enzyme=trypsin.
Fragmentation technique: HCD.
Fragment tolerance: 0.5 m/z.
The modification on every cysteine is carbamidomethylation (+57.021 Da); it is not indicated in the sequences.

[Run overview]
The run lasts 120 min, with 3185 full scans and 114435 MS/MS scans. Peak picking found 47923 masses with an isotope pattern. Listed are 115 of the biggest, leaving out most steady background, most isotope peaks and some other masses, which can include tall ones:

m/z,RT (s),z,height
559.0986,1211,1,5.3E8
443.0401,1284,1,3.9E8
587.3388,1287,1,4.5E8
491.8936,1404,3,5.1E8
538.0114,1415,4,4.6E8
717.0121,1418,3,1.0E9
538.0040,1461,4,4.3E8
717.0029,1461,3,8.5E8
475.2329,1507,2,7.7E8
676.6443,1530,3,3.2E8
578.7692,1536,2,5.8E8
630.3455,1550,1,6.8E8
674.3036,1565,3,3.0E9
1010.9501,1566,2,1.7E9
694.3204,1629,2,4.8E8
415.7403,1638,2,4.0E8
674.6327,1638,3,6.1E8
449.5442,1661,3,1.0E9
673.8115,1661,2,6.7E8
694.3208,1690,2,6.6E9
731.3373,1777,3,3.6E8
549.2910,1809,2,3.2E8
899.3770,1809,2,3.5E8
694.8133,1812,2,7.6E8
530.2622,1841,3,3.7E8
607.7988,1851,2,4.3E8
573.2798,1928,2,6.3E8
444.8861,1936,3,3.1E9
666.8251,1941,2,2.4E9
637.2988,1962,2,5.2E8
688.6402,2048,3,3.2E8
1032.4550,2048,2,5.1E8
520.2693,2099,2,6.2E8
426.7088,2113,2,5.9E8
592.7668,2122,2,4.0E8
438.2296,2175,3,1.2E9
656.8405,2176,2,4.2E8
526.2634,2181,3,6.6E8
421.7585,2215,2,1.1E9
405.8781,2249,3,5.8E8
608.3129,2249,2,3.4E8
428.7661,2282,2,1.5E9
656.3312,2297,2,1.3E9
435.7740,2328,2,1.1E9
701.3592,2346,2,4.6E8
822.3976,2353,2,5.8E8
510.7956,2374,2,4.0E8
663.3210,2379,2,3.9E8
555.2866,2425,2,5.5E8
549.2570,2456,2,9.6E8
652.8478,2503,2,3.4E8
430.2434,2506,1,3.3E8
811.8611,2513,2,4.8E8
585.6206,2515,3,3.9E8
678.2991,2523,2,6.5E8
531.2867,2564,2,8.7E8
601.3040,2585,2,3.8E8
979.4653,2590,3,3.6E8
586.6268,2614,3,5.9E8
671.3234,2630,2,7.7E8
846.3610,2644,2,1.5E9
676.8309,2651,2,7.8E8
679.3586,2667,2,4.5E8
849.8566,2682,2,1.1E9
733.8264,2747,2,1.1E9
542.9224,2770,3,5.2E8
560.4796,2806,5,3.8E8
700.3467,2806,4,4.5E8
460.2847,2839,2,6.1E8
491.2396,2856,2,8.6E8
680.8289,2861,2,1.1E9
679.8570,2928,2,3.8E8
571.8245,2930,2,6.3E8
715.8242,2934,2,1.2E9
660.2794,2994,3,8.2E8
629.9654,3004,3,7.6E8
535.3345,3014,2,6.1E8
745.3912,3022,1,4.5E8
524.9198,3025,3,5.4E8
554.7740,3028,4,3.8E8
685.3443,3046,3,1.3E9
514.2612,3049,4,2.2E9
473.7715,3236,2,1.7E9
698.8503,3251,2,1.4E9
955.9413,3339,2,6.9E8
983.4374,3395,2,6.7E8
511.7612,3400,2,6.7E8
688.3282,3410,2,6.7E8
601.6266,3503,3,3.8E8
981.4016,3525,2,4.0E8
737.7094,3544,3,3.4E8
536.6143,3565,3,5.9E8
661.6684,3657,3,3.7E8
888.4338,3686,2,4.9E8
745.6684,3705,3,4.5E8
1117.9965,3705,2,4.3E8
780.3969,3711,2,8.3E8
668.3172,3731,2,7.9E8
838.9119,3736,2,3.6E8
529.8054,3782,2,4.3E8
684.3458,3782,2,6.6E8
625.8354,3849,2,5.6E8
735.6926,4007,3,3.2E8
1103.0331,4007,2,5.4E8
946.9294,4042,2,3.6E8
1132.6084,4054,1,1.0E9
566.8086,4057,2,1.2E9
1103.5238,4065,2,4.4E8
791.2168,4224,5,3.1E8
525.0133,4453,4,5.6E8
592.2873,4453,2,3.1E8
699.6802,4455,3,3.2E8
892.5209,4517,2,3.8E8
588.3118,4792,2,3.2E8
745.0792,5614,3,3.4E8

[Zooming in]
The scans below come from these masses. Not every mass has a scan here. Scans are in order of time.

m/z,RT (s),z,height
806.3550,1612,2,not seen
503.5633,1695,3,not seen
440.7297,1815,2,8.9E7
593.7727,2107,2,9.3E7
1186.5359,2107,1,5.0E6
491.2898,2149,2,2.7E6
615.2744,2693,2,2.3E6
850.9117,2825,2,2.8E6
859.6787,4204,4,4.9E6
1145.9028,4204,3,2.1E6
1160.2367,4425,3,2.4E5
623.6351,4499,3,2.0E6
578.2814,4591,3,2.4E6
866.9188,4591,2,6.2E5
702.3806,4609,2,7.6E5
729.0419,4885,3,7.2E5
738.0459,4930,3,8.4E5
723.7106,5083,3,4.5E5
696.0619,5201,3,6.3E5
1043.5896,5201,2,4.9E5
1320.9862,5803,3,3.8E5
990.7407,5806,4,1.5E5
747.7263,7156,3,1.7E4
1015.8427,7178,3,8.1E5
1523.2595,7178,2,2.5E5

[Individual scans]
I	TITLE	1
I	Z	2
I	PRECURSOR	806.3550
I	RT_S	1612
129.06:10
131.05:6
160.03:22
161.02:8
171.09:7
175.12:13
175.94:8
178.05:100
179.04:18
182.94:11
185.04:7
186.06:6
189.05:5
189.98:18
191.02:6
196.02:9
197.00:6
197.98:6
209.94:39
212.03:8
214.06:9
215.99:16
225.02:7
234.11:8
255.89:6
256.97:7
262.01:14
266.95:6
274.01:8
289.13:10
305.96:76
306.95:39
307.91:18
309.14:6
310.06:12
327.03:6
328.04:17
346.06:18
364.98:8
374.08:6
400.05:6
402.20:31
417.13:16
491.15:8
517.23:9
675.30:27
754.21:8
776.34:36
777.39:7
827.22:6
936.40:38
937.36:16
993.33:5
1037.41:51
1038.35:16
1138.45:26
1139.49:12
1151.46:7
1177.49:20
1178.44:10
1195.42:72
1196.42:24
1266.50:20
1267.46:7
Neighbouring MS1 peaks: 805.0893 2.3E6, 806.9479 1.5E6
Candidate: (carb)-STNAGTTCTGTDLNR
Conf.: 65%
Annotated peaks: 131.05 b1 | 175.12 y1 | 214.06 b2-H2O | 289.13 y2 | 328.04 b3-H2O | 346.06 b3 | 400.05 b4-NH3 | 402.20 y3 | 417.13 b4 | 517.23 y4 | 675.30 y6 | 776.34 y7 | 777.39 y7 isotope | 936.40 y8 | 937.36 b9 | 1037.41 y9 | 1038.35 y9 isotope | 1138.45 y10 | 1139.49 y10 isotope | 1177.49 y11-H2O | 1195.42 y11 | 1196.42 y11 isotope | 1266.50 y12 | 1267.46 y12 isotope

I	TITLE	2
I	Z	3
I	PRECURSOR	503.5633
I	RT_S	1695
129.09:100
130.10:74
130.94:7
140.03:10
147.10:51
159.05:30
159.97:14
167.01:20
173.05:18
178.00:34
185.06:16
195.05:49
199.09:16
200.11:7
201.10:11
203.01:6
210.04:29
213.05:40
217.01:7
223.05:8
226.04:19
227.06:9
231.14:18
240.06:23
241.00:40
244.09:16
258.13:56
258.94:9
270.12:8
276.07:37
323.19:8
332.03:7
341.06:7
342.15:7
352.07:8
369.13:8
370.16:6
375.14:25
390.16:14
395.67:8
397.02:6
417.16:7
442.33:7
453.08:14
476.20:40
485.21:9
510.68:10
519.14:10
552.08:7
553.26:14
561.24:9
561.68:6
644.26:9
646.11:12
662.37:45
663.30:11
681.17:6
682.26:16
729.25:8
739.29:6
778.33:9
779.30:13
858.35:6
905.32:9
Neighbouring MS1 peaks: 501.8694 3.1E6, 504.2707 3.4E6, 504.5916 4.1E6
Candidate: EEETDDKWTVEK
Conf.: 99%
Annotated peaks: 129.09 y1-H2O | 147.10 y1 | 159.05 imm. W | 241.00 b2-H2O | 258.13 y2-H2O or y6-H2O+++ | 276.07 y2 | 375.14 y3 | 395.67 y6++ | 453.08 y7++ | 476.20 y4 | 510.68 y8++ | 561.24 y9++ | 644.26 y5-H2O | 662.37 y5 | 663.30 y5 isotope | 905.32 y7

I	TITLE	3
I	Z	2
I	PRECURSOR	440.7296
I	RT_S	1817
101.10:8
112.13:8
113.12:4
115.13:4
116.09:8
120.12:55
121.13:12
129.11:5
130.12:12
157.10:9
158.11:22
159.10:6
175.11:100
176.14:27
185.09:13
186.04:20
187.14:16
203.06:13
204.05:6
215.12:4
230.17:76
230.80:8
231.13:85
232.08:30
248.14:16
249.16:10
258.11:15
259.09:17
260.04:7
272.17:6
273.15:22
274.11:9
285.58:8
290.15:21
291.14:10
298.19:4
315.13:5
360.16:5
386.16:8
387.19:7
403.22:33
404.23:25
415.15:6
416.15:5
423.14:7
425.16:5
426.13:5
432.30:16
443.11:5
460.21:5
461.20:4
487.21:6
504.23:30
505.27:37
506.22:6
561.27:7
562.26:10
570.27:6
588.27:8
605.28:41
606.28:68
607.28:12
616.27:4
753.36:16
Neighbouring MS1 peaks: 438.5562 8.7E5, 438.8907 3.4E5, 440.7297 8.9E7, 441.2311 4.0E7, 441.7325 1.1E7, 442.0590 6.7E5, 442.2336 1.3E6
Candidate: not identified

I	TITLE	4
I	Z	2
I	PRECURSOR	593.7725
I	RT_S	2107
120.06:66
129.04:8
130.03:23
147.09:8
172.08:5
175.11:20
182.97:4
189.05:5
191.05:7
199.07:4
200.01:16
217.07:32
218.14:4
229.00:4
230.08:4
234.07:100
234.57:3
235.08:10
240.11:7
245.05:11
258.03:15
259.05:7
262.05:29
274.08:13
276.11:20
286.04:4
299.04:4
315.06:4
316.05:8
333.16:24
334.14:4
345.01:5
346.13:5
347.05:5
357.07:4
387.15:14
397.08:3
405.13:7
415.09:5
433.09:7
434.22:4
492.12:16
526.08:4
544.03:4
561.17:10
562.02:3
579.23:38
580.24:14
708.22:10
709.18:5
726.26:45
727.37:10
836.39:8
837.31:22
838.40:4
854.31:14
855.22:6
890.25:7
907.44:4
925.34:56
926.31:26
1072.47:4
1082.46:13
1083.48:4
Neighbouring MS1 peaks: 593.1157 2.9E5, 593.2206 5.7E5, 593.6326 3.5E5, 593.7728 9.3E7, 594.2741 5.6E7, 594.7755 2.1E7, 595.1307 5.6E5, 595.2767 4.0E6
Candidate: NFAQFSSEEK
Conf.: 99%
Annotated peaks: 120.06 imm. F | 129.04 y1-H2O | 130.03 y1-NH3 | 147.09 y1 | 234.07 a2 | 245.05 b2-NH3 | 258.03 y2-H2O | 262.05 b2 | 276.11 y2 | 315.06 b3-H2O | 316.05 b3-NH3 | 333.16 b3 | 387.15 y3-H2O | 405.13 y3 | 433.09 a4 | 492.12 y4 | 561.17 y5-H2O | 562.02 y5-H2O isotope | 579.23 y5 | 580.24 y5 isotope | 708.22 y6-H2O | 726.26 y6 | 727.37 y6 isotope | 836.39 y7-H2O | 837.31 y7-NH3 | 838.40 y7-NH3 isotope | 854.31 y7 | 855.22 y7 isotope | 907.44 y8-H2O | 925.34 y8 | 926.31 y8 isotope | 1072.47 y9

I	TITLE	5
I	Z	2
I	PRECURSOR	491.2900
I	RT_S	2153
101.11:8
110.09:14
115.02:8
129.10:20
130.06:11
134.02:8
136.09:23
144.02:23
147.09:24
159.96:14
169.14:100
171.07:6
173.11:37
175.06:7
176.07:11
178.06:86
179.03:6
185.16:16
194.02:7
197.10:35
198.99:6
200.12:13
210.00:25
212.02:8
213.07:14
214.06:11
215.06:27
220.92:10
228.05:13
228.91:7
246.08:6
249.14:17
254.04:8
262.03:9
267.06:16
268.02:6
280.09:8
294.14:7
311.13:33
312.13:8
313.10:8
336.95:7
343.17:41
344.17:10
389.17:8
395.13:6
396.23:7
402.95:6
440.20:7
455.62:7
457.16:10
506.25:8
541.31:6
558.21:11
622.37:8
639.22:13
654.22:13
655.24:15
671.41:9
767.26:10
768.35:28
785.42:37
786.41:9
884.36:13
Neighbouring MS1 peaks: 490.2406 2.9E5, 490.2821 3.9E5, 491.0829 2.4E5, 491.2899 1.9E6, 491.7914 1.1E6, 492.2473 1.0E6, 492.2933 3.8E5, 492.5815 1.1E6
Candidate: PVNITNPVK
Conf.: 99%
Annotated peaks: 129.10 y1-H2O | 147.09 y1 | 169.14 a2 | 197.10 b2 | 228.05 y2-H2O | 246.08 y2 | 294.14 b3-NH3 | 311.13 b3 | 343.17 y3 | 396.23 a4 | 440.20 y4-NH3 | 457.16 y4 | 541.31 y5-NH3 | 558.21 y5 | 622.37 b6-NH3 | 639.22 b6 | 671.41 y6 | 768.35 y7-NH3 | 785.42 y7 | 786.41 y7 isotope | 884.36 y8

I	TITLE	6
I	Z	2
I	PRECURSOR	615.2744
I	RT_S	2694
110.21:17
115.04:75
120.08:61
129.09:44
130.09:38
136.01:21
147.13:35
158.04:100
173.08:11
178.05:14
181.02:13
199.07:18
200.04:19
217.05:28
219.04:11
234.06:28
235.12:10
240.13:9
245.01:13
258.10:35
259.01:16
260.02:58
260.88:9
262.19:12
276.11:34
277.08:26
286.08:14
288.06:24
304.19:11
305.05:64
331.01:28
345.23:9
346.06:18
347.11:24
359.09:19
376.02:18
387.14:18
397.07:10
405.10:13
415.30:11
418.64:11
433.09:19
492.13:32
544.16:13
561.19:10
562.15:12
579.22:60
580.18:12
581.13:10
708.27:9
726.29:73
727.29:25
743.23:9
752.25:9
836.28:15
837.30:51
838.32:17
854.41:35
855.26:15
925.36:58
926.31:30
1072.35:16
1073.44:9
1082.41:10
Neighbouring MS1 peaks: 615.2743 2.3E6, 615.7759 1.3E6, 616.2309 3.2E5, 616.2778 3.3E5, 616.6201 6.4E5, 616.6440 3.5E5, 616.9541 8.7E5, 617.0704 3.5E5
Compared with scan 4, the neutral mass is about 43.00 Da heavier. The peaks in common include that scan's y2, y3, y4, y5, y6, y7, y8 and y9. Shifted by that mass: scan 4's b2 to 305.05, b3 to 376.02.
Candidate: (carb)-NFAQFSSEEK
Conf.: 85%
Annotated peaks: 120.08 imm. F | 129.09 y1-H2O | 147.13 y1 | 158.04 b1 | 258.10 y2-H2O | 276.11 y2 | 288.06 b2-NH3 | 305.05 b2 | 359.09 b3-NH3 | 376.02 b3 | 387.14 y3-H2O | 405.10 y3 | 492.13 y4 | 561.19 y5-H2O | 579.22 y5 | 580.18 y5 isotope | 708.27 y6-H2O | 726.29 y6 | 727.29 y6 isotope | 854.41 y7 | 855.26 y7 isotope | 925.36 y8 | 926.31 y8 isotope | 1072.35 y9 | 1073.44 y9 isotope

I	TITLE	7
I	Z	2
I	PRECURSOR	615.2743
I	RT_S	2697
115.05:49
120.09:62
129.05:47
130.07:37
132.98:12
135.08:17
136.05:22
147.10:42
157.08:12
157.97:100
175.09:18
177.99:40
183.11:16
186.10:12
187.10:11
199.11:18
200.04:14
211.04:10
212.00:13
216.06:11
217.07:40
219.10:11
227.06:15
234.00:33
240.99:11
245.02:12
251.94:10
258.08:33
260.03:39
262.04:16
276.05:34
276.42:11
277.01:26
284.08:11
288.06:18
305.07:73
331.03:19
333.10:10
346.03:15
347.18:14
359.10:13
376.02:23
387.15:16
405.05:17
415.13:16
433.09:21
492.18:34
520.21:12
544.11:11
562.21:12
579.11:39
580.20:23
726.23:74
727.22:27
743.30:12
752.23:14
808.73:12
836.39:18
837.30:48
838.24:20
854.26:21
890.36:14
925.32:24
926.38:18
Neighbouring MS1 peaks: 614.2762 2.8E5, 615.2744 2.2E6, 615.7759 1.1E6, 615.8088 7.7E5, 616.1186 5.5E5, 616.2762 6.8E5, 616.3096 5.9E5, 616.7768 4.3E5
The same precursor as scan 6 and at about the same time. The peaks in common include that scan's y1, y2, y3, y4, y5, y6, y7 and y8.
Candidate: (carb)-NFAQFSSEEK
Conf.: 85%
Annotated peaks: 120.09 imm. F | 129.05 y1-H2O | 147.10 y1 | 157.97 b1 | 258.08 y2-H2O | 276.05 y2 | 288.06 b2-NH3 | 305.07 b2 | 359.10 b3-NH3 | 376.02 b3 | 405.05 y3 | 492.18 y4 | 579.11 y5 | 726.23 y6 | 727.22 y6 isotope | 854.26 y7 | 925.32 y8

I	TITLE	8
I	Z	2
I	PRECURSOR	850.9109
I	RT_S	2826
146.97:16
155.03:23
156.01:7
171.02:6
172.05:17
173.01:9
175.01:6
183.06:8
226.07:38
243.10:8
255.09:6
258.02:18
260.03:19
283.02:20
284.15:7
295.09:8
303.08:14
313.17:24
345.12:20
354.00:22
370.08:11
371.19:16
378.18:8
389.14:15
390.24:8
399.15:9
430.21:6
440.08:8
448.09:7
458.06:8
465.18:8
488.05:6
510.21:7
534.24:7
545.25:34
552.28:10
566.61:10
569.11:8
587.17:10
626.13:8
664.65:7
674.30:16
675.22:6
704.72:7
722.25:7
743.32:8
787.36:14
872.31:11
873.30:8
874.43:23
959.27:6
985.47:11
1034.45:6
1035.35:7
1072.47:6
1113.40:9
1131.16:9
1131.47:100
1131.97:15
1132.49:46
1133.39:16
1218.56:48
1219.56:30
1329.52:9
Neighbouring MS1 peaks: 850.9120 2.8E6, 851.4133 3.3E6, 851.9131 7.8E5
Candidate: EAGPQSPCSLEGVEIK
Conf.: 99%
Annotated peaks: 146.97 y1 | 183.06 b2-H2O | 243.10 y2-NH3 | 258.02 b3 | 260.03 y2 | 371.19 y3-H2O | 389.14 y3 | 465.18 b5-H2O | 545.25 y5 | 552.28 b6-H2O | 674.30 y6 | 675.22 y6 isotope | 722.25 y13++ | 787.36 y7 | 874.43 y8 | 1034.45 y9 | 1113.40 y10-H2O | 1131.47 y10 | 1218.56 y11 | 1219.56 y11 isotope | 1329.52 y12-NH3

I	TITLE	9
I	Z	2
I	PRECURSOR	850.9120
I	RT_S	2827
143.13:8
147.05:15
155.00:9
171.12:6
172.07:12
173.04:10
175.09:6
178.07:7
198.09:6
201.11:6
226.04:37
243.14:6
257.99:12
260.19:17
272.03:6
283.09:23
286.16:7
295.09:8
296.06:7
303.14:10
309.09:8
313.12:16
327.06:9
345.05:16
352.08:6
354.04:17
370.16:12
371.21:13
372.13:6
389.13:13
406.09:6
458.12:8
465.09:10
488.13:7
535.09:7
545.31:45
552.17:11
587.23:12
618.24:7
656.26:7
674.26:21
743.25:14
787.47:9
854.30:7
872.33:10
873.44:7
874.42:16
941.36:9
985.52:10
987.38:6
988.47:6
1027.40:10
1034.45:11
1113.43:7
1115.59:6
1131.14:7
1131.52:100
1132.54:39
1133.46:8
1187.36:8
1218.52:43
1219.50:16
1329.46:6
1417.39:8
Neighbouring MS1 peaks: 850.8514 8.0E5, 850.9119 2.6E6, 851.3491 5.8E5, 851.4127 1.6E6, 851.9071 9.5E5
Same precursor as scan 8 and at about the same time. Recurring here: scan 8's y3, y5, y6, y7, y8, y9, y10 and y11.
Candidate: EAGPQSPCSLEGVEIK
Conf.: 99%
Annotated peaks: 147.05 y1 | 201.11 b2 | 243.14 y2-NH3 | 257.99 b3 | 260.19 y2 | 327.06 a4 | 371.21 y3-H2O | 389.13 y3 | 465.09 b5-H2O | 488.13 y4 | 545.31 y5 | 552.17 b6-H2O | 656.26 y6-H2O | 674.26 y6 | 787.47 y7 | 874.42 y8 | 1027.40 b10 | 1034.45 y9 | 1113.43 y10-H2O | 1131.52 y10 | 1132.54 y10 isotope | 1218.52 y11 | 1219.50 y11 isotope

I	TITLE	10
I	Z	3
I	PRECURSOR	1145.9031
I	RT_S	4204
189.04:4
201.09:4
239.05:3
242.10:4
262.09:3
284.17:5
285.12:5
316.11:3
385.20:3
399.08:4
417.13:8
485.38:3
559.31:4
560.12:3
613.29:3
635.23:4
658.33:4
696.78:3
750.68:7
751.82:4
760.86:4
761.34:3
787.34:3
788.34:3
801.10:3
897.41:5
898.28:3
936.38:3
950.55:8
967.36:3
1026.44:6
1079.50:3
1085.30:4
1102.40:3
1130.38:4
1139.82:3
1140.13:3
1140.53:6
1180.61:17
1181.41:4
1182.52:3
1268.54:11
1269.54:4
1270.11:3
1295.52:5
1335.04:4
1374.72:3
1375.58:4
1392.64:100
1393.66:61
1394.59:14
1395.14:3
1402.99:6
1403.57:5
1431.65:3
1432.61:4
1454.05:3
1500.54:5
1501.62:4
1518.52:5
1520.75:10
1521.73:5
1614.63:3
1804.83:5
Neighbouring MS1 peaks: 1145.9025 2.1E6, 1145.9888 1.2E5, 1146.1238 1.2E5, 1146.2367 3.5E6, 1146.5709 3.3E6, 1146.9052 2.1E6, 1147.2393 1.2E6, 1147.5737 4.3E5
Candidate: TSIDLTHEENQYSIGNLKPDTEYEVALISR
Conf.: 99%
Annotated peaks: 189.04 b2 | 262.09 y2 | 284.17 b3-H2O | 399.08 b4-H2O | 417.13 b4 | 559.31 y5 | 613.29 b6-H2O | 658.33 y6 | 696.78 y12++ | 760.86 y13++ | 787.34 y7 | 897.41 b8 | 898.28 b8 isotope | 1026.44 b9 | 1079.50 y9 | 1140.53 b10 | 1180.61 y10 | 1181.41 y10 isotope | 1268.54 b11 | 1269.54 b11 isotope | 1270.11 y22++ | 1295.52 y11 | 1374.72 y12-H2O | 1392.64 y12 | 1393.66 y12 isotope | 1431.65 b12 | 1500.54 b13-H2O | 1518.52 b13 | 1520.75 y13 | 1521.73 y13 isotope | 1614.63 b14-NH3 | 1804.83 y16

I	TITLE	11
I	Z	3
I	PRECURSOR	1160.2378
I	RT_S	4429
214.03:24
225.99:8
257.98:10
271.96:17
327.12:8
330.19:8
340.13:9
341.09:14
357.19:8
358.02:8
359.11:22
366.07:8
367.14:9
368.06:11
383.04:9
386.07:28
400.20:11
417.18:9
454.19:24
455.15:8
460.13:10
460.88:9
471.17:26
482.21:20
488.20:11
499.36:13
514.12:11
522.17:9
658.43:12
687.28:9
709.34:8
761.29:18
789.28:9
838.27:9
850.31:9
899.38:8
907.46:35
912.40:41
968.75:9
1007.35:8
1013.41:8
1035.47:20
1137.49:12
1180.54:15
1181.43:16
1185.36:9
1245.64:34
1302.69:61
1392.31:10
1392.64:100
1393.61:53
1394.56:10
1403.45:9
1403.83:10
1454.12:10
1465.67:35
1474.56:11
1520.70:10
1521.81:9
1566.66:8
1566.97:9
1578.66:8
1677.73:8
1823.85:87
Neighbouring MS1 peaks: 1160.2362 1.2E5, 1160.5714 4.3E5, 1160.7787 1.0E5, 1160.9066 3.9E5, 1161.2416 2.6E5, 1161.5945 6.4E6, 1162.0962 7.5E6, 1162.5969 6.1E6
Candidate: (carb)-TSIDLTHEENQYSIGNLKPDTEYEVALISR
Conf.: 35%
Annotated peaks: 214.03 b2-H2O | 327.12 b3-H2O | 330.19 y6++ | 357.19 y3-H2O | 460.13 b4 | 471.17 b8++ or y4-NH3 | 488.20 y4 | 658.43 y6 | 912.40 a8 | 1007.35 y26+++ | 1180.54 y10 | 1392.64 y12 | 1393.61 y12 isotope | 1403.45 y24++ | 1454.12 y25++ | 1474.56 b12 | 1520.70 y13 | 1521.81 y13 isotope

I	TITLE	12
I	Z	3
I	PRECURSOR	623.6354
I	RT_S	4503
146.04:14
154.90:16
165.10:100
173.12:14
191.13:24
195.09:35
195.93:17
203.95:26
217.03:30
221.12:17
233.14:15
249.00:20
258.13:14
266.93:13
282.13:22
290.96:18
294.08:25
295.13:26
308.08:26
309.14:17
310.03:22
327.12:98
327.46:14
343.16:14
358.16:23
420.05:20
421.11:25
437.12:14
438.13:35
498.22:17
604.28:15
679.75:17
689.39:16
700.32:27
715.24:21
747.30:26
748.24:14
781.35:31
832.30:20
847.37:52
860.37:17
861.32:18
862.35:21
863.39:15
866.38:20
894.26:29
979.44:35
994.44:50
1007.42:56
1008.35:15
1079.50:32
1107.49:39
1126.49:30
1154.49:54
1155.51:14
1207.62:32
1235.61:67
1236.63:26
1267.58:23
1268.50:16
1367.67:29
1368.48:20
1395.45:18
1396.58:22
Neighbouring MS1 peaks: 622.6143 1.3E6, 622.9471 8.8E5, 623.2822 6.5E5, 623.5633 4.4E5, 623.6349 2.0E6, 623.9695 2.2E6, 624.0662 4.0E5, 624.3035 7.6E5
Candidate: FCADRPFLFFIQHGN
Conf.: 99%
Annotated peaks: 308.08 b2 | 310.03 y3-NH3 | 327.12 y3 | 358.16 y6++ | 437.12 y4-H2O | 438.13 y4-NH3 | 715.24 y6 | 747.30 b6 | 748.24 b6 isotope | 781.35 y13++ | 860.37 b14-NH3++ or b14-H2O++ | 861.32 y14++ | 862.35 y7 | 863.39 y7 isotope | 894.26 b7 | 1007.42 b8 | 1008.35 b8 isotope | 1154.49 b9 | 1155.51 b9 isotope

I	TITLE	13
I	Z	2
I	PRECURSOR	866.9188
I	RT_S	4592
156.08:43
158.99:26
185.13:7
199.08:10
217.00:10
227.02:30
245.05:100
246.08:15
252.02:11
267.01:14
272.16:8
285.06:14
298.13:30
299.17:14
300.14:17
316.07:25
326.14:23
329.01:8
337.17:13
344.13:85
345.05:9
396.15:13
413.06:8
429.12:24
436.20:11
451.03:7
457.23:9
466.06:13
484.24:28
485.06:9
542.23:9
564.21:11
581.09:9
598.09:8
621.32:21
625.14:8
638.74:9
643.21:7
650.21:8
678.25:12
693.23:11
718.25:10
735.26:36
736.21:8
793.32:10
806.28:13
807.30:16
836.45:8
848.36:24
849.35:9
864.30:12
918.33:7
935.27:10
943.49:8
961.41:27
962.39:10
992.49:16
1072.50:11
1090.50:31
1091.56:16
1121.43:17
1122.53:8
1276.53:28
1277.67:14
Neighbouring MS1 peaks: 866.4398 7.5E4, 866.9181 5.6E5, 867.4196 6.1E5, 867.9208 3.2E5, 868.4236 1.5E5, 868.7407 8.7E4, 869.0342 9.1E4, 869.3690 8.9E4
Candidate: EDVIWELLNHAQEH
Conf.: 99%
Annotated peaks: 156.08 y1 | 158.99 imm. W | 217.00 a2 | 227.02 b2-H2O | 245.05 b2 | 285.06 y2 | 316.07 a3 | 326.14 b3-H2O | 344.13 b3 | 396.15 y3-NH3 | 413.06 y3 | 429.12 a4 | 457.23 b4 | 484.24 y4 | 485.06 y4 isotope | 621.32 y5 | 638.74 y10++ | 643.21 b5 | 718.25 y6-NH3 | 735.26 y6 | 736.21 y6 isotope | 848.36 y7 | 849.35 y7 isotope | 943.49 y8-H2O | 961.41 y8 | 962.39 y8 isotope | 1072.50 y9-H2O | 1090.50 y9 | 1091.56 y9 isotope | 1276.53 y10 | 1277.67 y10 isotope

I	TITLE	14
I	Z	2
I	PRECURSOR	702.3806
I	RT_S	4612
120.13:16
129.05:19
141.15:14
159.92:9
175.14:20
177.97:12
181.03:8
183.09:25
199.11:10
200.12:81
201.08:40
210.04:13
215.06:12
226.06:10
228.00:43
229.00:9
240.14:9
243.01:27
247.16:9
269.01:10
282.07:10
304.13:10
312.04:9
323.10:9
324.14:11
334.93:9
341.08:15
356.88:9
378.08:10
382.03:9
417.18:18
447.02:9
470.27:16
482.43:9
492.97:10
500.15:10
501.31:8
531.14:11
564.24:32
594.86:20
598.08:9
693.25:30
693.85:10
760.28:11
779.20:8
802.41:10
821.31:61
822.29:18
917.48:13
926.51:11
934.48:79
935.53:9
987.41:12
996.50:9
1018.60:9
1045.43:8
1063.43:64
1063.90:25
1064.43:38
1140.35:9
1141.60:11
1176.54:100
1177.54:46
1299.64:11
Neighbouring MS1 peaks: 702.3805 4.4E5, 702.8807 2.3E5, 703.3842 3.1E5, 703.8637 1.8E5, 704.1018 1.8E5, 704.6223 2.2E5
Candidate: NLLELQEFIER
Conf.: 99%
Annotated peaks: 120.13 imm. F | 175.14 y1 | 200.12 a2 | 210.04 b2-H2O | 228.00 b2 | 304.13 y2 | 323.10 b3-H2O | 324.14 b3-NH3 | 341.08 b3 | 417.18 y3 | 470.27 b4 | 564.24 y4 | 821.31 y6 | 822.29 y6 isotope | 934.48 y7 | 935.53 y7 isotope | 987.41 b8 | 1045.43 y8-H2O | 1063.43 y8 | 1176.54 y9 | 1177.54 y9 isotope

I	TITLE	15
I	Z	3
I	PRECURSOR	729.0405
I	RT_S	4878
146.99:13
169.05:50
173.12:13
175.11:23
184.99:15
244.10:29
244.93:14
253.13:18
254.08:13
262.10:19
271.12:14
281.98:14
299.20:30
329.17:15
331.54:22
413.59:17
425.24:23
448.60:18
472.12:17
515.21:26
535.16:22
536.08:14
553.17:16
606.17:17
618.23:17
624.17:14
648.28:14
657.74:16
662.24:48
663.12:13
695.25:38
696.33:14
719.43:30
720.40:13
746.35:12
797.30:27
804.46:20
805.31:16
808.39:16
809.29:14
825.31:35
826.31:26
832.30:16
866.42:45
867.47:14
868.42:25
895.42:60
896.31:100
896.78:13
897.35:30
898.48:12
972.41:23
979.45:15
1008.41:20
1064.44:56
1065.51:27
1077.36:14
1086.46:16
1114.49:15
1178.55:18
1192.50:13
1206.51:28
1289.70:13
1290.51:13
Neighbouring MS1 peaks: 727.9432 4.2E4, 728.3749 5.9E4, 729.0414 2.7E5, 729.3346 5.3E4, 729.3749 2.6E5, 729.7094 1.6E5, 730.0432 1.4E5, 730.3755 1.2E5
Candidate: RNPFM(ox)YAPAILSLAAQYDK
Conf.: 99%
Annotated peaks: 146.99 y1 | 244.10 y2-H2O | 253.13 b2-H2O | 262.10 y2 | 271.12 b2 | 331.54 b5++ | 425.24 y3 | 515.21 b4 | 535.16 y4-H2O | 553.17 y4 | 624.17 y5 | 662.24 b5 | 663.12 b5 isotope | 695.25 y6 | 696.33 y6 isotope | 746.35 b13++ | 797.30 a6 | 808.39 y7 | 825.31 b6 | 895.42 y8 | 896.31 b7 | 1008.41 y9 | 1064.44 b9 | 1065.51 b9 isotope | 1192.50 y11 | 1289.70 y12

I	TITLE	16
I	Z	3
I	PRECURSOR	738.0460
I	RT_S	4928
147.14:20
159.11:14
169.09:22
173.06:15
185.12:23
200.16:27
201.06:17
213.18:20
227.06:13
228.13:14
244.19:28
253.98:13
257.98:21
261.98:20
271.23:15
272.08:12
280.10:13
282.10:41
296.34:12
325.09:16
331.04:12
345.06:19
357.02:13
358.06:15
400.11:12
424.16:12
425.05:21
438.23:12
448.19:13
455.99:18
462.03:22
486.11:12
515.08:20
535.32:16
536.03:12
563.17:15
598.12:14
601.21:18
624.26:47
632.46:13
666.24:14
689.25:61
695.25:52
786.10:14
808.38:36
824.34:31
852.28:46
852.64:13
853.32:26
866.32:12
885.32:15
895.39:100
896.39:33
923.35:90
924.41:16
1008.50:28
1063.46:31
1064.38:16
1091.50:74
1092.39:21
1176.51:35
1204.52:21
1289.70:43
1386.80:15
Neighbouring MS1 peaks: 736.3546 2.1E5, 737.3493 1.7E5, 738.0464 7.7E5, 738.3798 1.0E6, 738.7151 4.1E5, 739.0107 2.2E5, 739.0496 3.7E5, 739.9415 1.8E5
Candidate: (carb)-RNPFMYAPAILSLAAQYDK
Conf.: 40%
Annotated peaks: 147.14 y1 | 200.16 b1 | 213.18 y3++ | 261.98 y2 | 280.10 b4++ | 345.06 b5++ | 425.05 y3 | 448.19 y8++ | 624.26 y5 | 689.25 b5 | 695.25 y6 | 786.10 b14-H2O++ | 808.38 y7 | 824.34 a6 | 852.28 b6 | 895.39 y8 | 896.39 y8 isotope | 923.35 b7 | 924.41 b7 isotope | 1008.50 y9 | 1091.50 b9 | 1092.39 b9 isotope | 1204.52 b10 | 1289.70 y12

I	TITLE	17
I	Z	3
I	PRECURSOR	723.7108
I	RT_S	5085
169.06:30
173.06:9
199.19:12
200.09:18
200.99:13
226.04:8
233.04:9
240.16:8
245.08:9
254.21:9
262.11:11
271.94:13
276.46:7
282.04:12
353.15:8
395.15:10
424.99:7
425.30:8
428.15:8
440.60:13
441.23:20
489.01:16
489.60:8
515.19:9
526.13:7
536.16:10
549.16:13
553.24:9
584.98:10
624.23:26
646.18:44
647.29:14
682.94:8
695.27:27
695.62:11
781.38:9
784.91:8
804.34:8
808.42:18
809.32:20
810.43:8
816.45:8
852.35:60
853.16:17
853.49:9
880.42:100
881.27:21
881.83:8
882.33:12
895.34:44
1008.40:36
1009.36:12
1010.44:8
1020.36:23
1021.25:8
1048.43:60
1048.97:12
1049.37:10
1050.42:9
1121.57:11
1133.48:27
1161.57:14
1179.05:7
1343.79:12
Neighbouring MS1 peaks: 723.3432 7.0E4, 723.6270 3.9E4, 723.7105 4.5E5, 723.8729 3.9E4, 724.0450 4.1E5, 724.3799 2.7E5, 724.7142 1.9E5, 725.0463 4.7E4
Against scan 15, the neutral mass is about 15.99 Da lighter. The peaks in common include scan 15's y2, y3, y4, y5, y6, y7, y8 and y9. Moved by the same mass: that scan's b5 to 646.18, b6 to 809.32, b7 to 880.42, b9 to 1048.43.
Candidate: RNPFMYAPAILSLAAQYDK
Conf.: 99%
Annotated peaks: 245.08 y2-NH3 | 262.11 y2 | 425.30 y3 | 440.60 b7++ | 489.60 b8++ | 515.19 b4 | 536.16 y4-NH3 | 553.24 y4 | 624.23 y5 | 646.18 b5 | 647.29 b5 isotope | 695.27 y6 | 808.42 y7 | 809.32 b6 | 810.43 b6 isotope | 852.35 a7 | 880.42 b7 | 881.27 b7 isotope | 895.34 y8 | 1008.40 y9 | 1009.36 y9 isotope | 1048.43 b9 | 1121.57 y10 | 1161.57 b10

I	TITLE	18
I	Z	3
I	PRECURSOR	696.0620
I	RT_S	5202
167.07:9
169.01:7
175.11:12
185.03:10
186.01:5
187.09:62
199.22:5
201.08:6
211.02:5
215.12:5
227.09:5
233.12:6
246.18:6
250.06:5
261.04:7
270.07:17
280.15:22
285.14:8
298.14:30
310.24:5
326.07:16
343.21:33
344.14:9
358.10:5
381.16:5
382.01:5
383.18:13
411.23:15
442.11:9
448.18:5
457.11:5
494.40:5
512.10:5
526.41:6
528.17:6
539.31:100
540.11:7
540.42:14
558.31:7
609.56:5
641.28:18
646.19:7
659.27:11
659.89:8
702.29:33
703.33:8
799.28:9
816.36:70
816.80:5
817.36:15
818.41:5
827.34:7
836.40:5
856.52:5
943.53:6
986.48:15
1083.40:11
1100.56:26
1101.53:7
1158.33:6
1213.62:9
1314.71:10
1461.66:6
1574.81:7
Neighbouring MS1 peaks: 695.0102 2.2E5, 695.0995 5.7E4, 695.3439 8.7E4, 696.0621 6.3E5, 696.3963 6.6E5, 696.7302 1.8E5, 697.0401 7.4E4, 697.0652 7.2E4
Candidate: TLPSIIFTINGINYPVPAR
Conf.: 99%
Annotated peaks: 175.11 y1 | 187.09 a2 | 215.12 b2 | 246.18 y2 | 270.07 y5++ | 326.07 y3-NH3 | 343.21 y3 | 381.16 b4-H2O | 442.11 y4 | 539.31 y5 | 540.11 y5 isotope | 702.29 y6 | 703.33 y6 isotope | 799.28 y7-NH3 | 816.36 y7 | 986.48 y9 or b9 | 1100.56 y10 or b10 | 1213.62 y11 | 1314.71 y12 | 1461.66 y13 | 1574.81 y14

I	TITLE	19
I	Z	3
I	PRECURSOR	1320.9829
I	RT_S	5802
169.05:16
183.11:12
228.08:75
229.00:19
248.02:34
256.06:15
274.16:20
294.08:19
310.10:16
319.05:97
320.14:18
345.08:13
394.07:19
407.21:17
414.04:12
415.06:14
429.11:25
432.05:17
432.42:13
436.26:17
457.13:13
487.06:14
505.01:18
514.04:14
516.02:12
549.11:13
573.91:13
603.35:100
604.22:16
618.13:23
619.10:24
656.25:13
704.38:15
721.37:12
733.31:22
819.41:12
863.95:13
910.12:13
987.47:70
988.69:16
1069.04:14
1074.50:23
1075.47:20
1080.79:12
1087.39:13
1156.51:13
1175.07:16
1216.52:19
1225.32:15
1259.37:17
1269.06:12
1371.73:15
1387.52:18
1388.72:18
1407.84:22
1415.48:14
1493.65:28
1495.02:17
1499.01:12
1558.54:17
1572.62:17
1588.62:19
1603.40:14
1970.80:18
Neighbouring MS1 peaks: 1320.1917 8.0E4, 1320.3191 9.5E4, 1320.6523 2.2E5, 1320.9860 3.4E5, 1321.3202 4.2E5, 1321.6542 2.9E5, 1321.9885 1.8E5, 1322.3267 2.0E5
Candidate: SCALWDLEEDTEYIVHVQAISIQ(deam)GQSPASEPVLFK
Conf.: 70%
Other contenders: SCALWDLEEDTEYIVHVQAISIQGQ(deam)SPASEPVLFK (confidence 10%); SCALWDLEEDTEYIVHVQ(deam)AISIQGQSPASEPVLFK (confidence 10%)
Annotated peaks (best match): 248.02 b2 | 294.08 y2 | 319.05 b3 | 407.21 y3 | 414.04 b4-H2O | 432.05 b4 | 603.35 y5 | 604.22 y5 isotope | 618.13 b5 | 733.31 b6 | 819.41 y7 | 987.47 y9 | 1069.04 y20++ | 1074.50 y10 | 1175.07 y22++ | 1493.65 y27++ | 1558.54 y28++ | 1588.62 y15

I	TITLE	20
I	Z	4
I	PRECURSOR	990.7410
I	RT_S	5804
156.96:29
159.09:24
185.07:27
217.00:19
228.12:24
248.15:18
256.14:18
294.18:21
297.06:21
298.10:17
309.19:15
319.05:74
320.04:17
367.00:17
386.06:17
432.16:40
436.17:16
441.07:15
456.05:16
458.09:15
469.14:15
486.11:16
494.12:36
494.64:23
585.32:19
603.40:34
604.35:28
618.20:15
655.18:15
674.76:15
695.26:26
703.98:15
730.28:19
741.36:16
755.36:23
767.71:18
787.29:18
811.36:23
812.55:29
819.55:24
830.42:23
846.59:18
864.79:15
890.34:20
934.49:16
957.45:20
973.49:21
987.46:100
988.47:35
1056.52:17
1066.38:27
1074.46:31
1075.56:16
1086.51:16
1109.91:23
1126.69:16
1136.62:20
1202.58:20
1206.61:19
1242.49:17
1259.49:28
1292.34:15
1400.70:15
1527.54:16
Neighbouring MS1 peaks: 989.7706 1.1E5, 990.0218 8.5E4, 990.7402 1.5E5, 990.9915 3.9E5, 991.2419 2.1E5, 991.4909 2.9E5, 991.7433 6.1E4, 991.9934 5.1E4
Candidate: SCALWDLEEDTEYIVHVQAISIQGQSPASEPVLFK
Conf.: 90%
Annotated peaks: 159.09 imm. W | 248.15 b2 | 294.18 y2 | 319.05 b3 | 432.16 b4 | 494.12 y9++ | 585.32 y5-H2O | 603.40 y5 | 618.20 b5 | 819.55 y7 | 890.34 y8 | 957.45 b8-H2O | 987.46 y9 | 988.47 y9 isotope | 1056.52 y10-H2O | 1074.46 y10 | 1075.56 y10 isotope | 1202.58 y11 | 1259.49 y12

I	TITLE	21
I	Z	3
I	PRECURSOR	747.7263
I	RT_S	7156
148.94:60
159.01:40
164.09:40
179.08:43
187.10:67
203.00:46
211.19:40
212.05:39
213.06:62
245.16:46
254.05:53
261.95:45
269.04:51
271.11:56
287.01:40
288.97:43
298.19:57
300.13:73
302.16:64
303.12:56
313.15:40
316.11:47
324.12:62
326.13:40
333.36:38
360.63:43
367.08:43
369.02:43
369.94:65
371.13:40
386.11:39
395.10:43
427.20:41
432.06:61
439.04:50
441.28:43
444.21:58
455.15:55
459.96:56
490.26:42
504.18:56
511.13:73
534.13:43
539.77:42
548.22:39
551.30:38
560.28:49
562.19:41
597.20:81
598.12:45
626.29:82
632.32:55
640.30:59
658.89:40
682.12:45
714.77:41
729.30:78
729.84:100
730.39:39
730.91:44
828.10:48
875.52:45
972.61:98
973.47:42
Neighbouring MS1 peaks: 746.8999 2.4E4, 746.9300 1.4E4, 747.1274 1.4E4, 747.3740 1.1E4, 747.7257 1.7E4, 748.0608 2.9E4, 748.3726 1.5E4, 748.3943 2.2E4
Candidate: ATVVCLISDFYPGSVTVVWK
Conf.: 75%
Annotated peaks: 159.01 imm. W | 432.06 y3 | 632.32 y5 | 875.52 y8 | 972.61 y9 | 973.47 y9 isotope

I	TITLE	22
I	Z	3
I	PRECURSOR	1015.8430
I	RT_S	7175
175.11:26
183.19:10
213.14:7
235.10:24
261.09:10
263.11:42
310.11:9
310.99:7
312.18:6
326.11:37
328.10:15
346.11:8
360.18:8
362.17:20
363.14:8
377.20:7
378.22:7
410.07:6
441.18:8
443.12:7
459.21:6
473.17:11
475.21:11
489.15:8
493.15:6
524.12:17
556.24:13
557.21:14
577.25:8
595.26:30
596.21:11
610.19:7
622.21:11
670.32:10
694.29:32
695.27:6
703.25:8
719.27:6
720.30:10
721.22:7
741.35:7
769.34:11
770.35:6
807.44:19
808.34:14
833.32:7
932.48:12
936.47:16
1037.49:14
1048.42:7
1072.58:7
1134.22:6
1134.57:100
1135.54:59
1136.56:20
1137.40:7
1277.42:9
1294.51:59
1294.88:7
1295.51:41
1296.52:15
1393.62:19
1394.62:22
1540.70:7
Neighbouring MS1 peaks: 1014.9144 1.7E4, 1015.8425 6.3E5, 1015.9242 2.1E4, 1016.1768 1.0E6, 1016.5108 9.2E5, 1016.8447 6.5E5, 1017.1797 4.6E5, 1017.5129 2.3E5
Candidate: YVVLFFYPLDFTFVCPTEIVAFSDR
Conf.: 99%
Annotated peaks: 175.11 y1 | 235.10 a2 | 263.11 b2 | 360.18 y3-NH3 | 362.17 b3 | 377.20 y3 | 475.21 b4 | 524.12 y4 | 577.25 y5-H2O | 595.26 y5 | 596.21 y5 isotope | 622.21 b5 | 694.29 y6 | 695.27 y6 isotope | 741.35 a6 | 769.34 b6 | 770.35 b6 isotope | 807.44 y7 | 932.48 b7 | 936.47 y8 | 1037.49 y9 | 1048.42 y18-H2O++ | 1134.57 y10 | 1135.54 y10 isotope | 1294.51 y11 | 1393.62 y12 | 1540.70 y13

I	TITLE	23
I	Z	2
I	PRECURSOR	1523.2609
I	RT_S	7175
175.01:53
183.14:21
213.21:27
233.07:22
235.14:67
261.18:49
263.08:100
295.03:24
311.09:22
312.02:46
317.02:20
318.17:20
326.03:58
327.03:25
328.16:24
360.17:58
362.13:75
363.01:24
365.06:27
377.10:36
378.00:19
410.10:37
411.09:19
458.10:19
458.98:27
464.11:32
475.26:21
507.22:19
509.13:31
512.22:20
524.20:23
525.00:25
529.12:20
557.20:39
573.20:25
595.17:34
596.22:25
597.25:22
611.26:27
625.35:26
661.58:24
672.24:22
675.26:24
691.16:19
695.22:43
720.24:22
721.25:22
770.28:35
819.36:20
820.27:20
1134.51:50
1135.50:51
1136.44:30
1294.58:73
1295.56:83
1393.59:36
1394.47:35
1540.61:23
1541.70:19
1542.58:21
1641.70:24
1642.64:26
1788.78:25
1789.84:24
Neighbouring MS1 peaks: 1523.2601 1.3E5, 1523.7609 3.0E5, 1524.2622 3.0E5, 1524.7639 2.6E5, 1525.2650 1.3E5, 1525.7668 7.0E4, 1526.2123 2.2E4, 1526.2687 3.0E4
The same neutral mass as scan 22, in a different charge state and at about the same time. Shared peaks include that scan's y1, y3, y4, y5, y10, y11, y12 and y13.
Candidate: YVVLFFYPLDFTFVCPTEIVAFSDR
Conf.: 99%
Annotated peaks: 175.01 y1 | 235.14 a2 | 263.08 b2 | 362.13 b3 | 363.01 b3 isotope | 377.10 y3 | 475.26 b4 | 507.22 y4-NH3 | 524.20 y4 | 595.17 y5 | 1134.51 y10 | 1294.58 y11 | 1393.59 y12 | 1394.47 y12 isotope | 1540.61 y13 | 1541.70 y13 isotope | 1641.70 y14 | 1642.64 y14 isotope | 1788.78 y15 | 1789.84 y15 isotope

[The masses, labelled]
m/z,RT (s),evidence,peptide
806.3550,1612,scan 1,(carb)-STNAGTTCTGTDLNR (uncertain)
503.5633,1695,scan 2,EEETDDKWTVEK
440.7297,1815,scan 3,unlabelled
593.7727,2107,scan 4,NFAQFSSEEK
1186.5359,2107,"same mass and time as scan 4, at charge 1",NFAQFSSEEK
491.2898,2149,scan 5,PVNITNPVK
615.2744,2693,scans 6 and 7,(carb)-NFAQFSSEEK
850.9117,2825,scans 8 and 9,EAGPQSPCSLEGVEIK
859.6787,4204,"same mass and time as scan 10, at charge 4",TSIDLTHEENQYSIGNLKPDTEYEVALISR
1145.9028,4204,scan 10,TSIDLTHEENQYSIGNLKPDTEYEVALISR
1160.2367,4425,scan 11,(carb)-TSIDLTHEENQYSIGNLKPDTEYEVALISR (only a guess)
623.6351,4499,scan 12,FCADRPFLFFIQHGN
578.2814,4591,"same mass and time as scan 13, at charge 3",EDVIWELLNHAQEH
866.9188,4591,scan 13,EDVIWELLNHAQEH
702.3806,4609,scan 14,NLLELQEFIER
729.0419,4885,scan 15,RNPFM(ox)YAPAILSLAAQYDK
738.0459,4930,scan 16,(carb)-RNPFMYAPAILSLAAQYDK (only a guess)
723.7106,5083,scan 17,RNPFMYAPAILSLAAQYDK
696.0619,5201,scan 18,TLPSIIFTINGINYPVPAR
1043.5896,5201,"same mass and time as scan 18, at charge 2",TLPSIIFTINGINYPVPAR
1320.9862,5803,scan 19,SCALWDLEEDTEYIVHVQAISIQ(deam)GQSPASEPVLFK (uncertain)
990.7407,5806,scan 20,SCALWDLEEDTEYIVHVQAISIQGQSPASEPVLFK
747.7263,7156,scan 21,ATVVCLISDFYPGSVTVVWK (uncertain)
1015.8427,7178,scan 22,YVVLFFYPLDFTFVCPTEIVAFSDR
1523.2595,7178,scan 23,YVVLFFYPLDFTFVCPTEIVAFSDR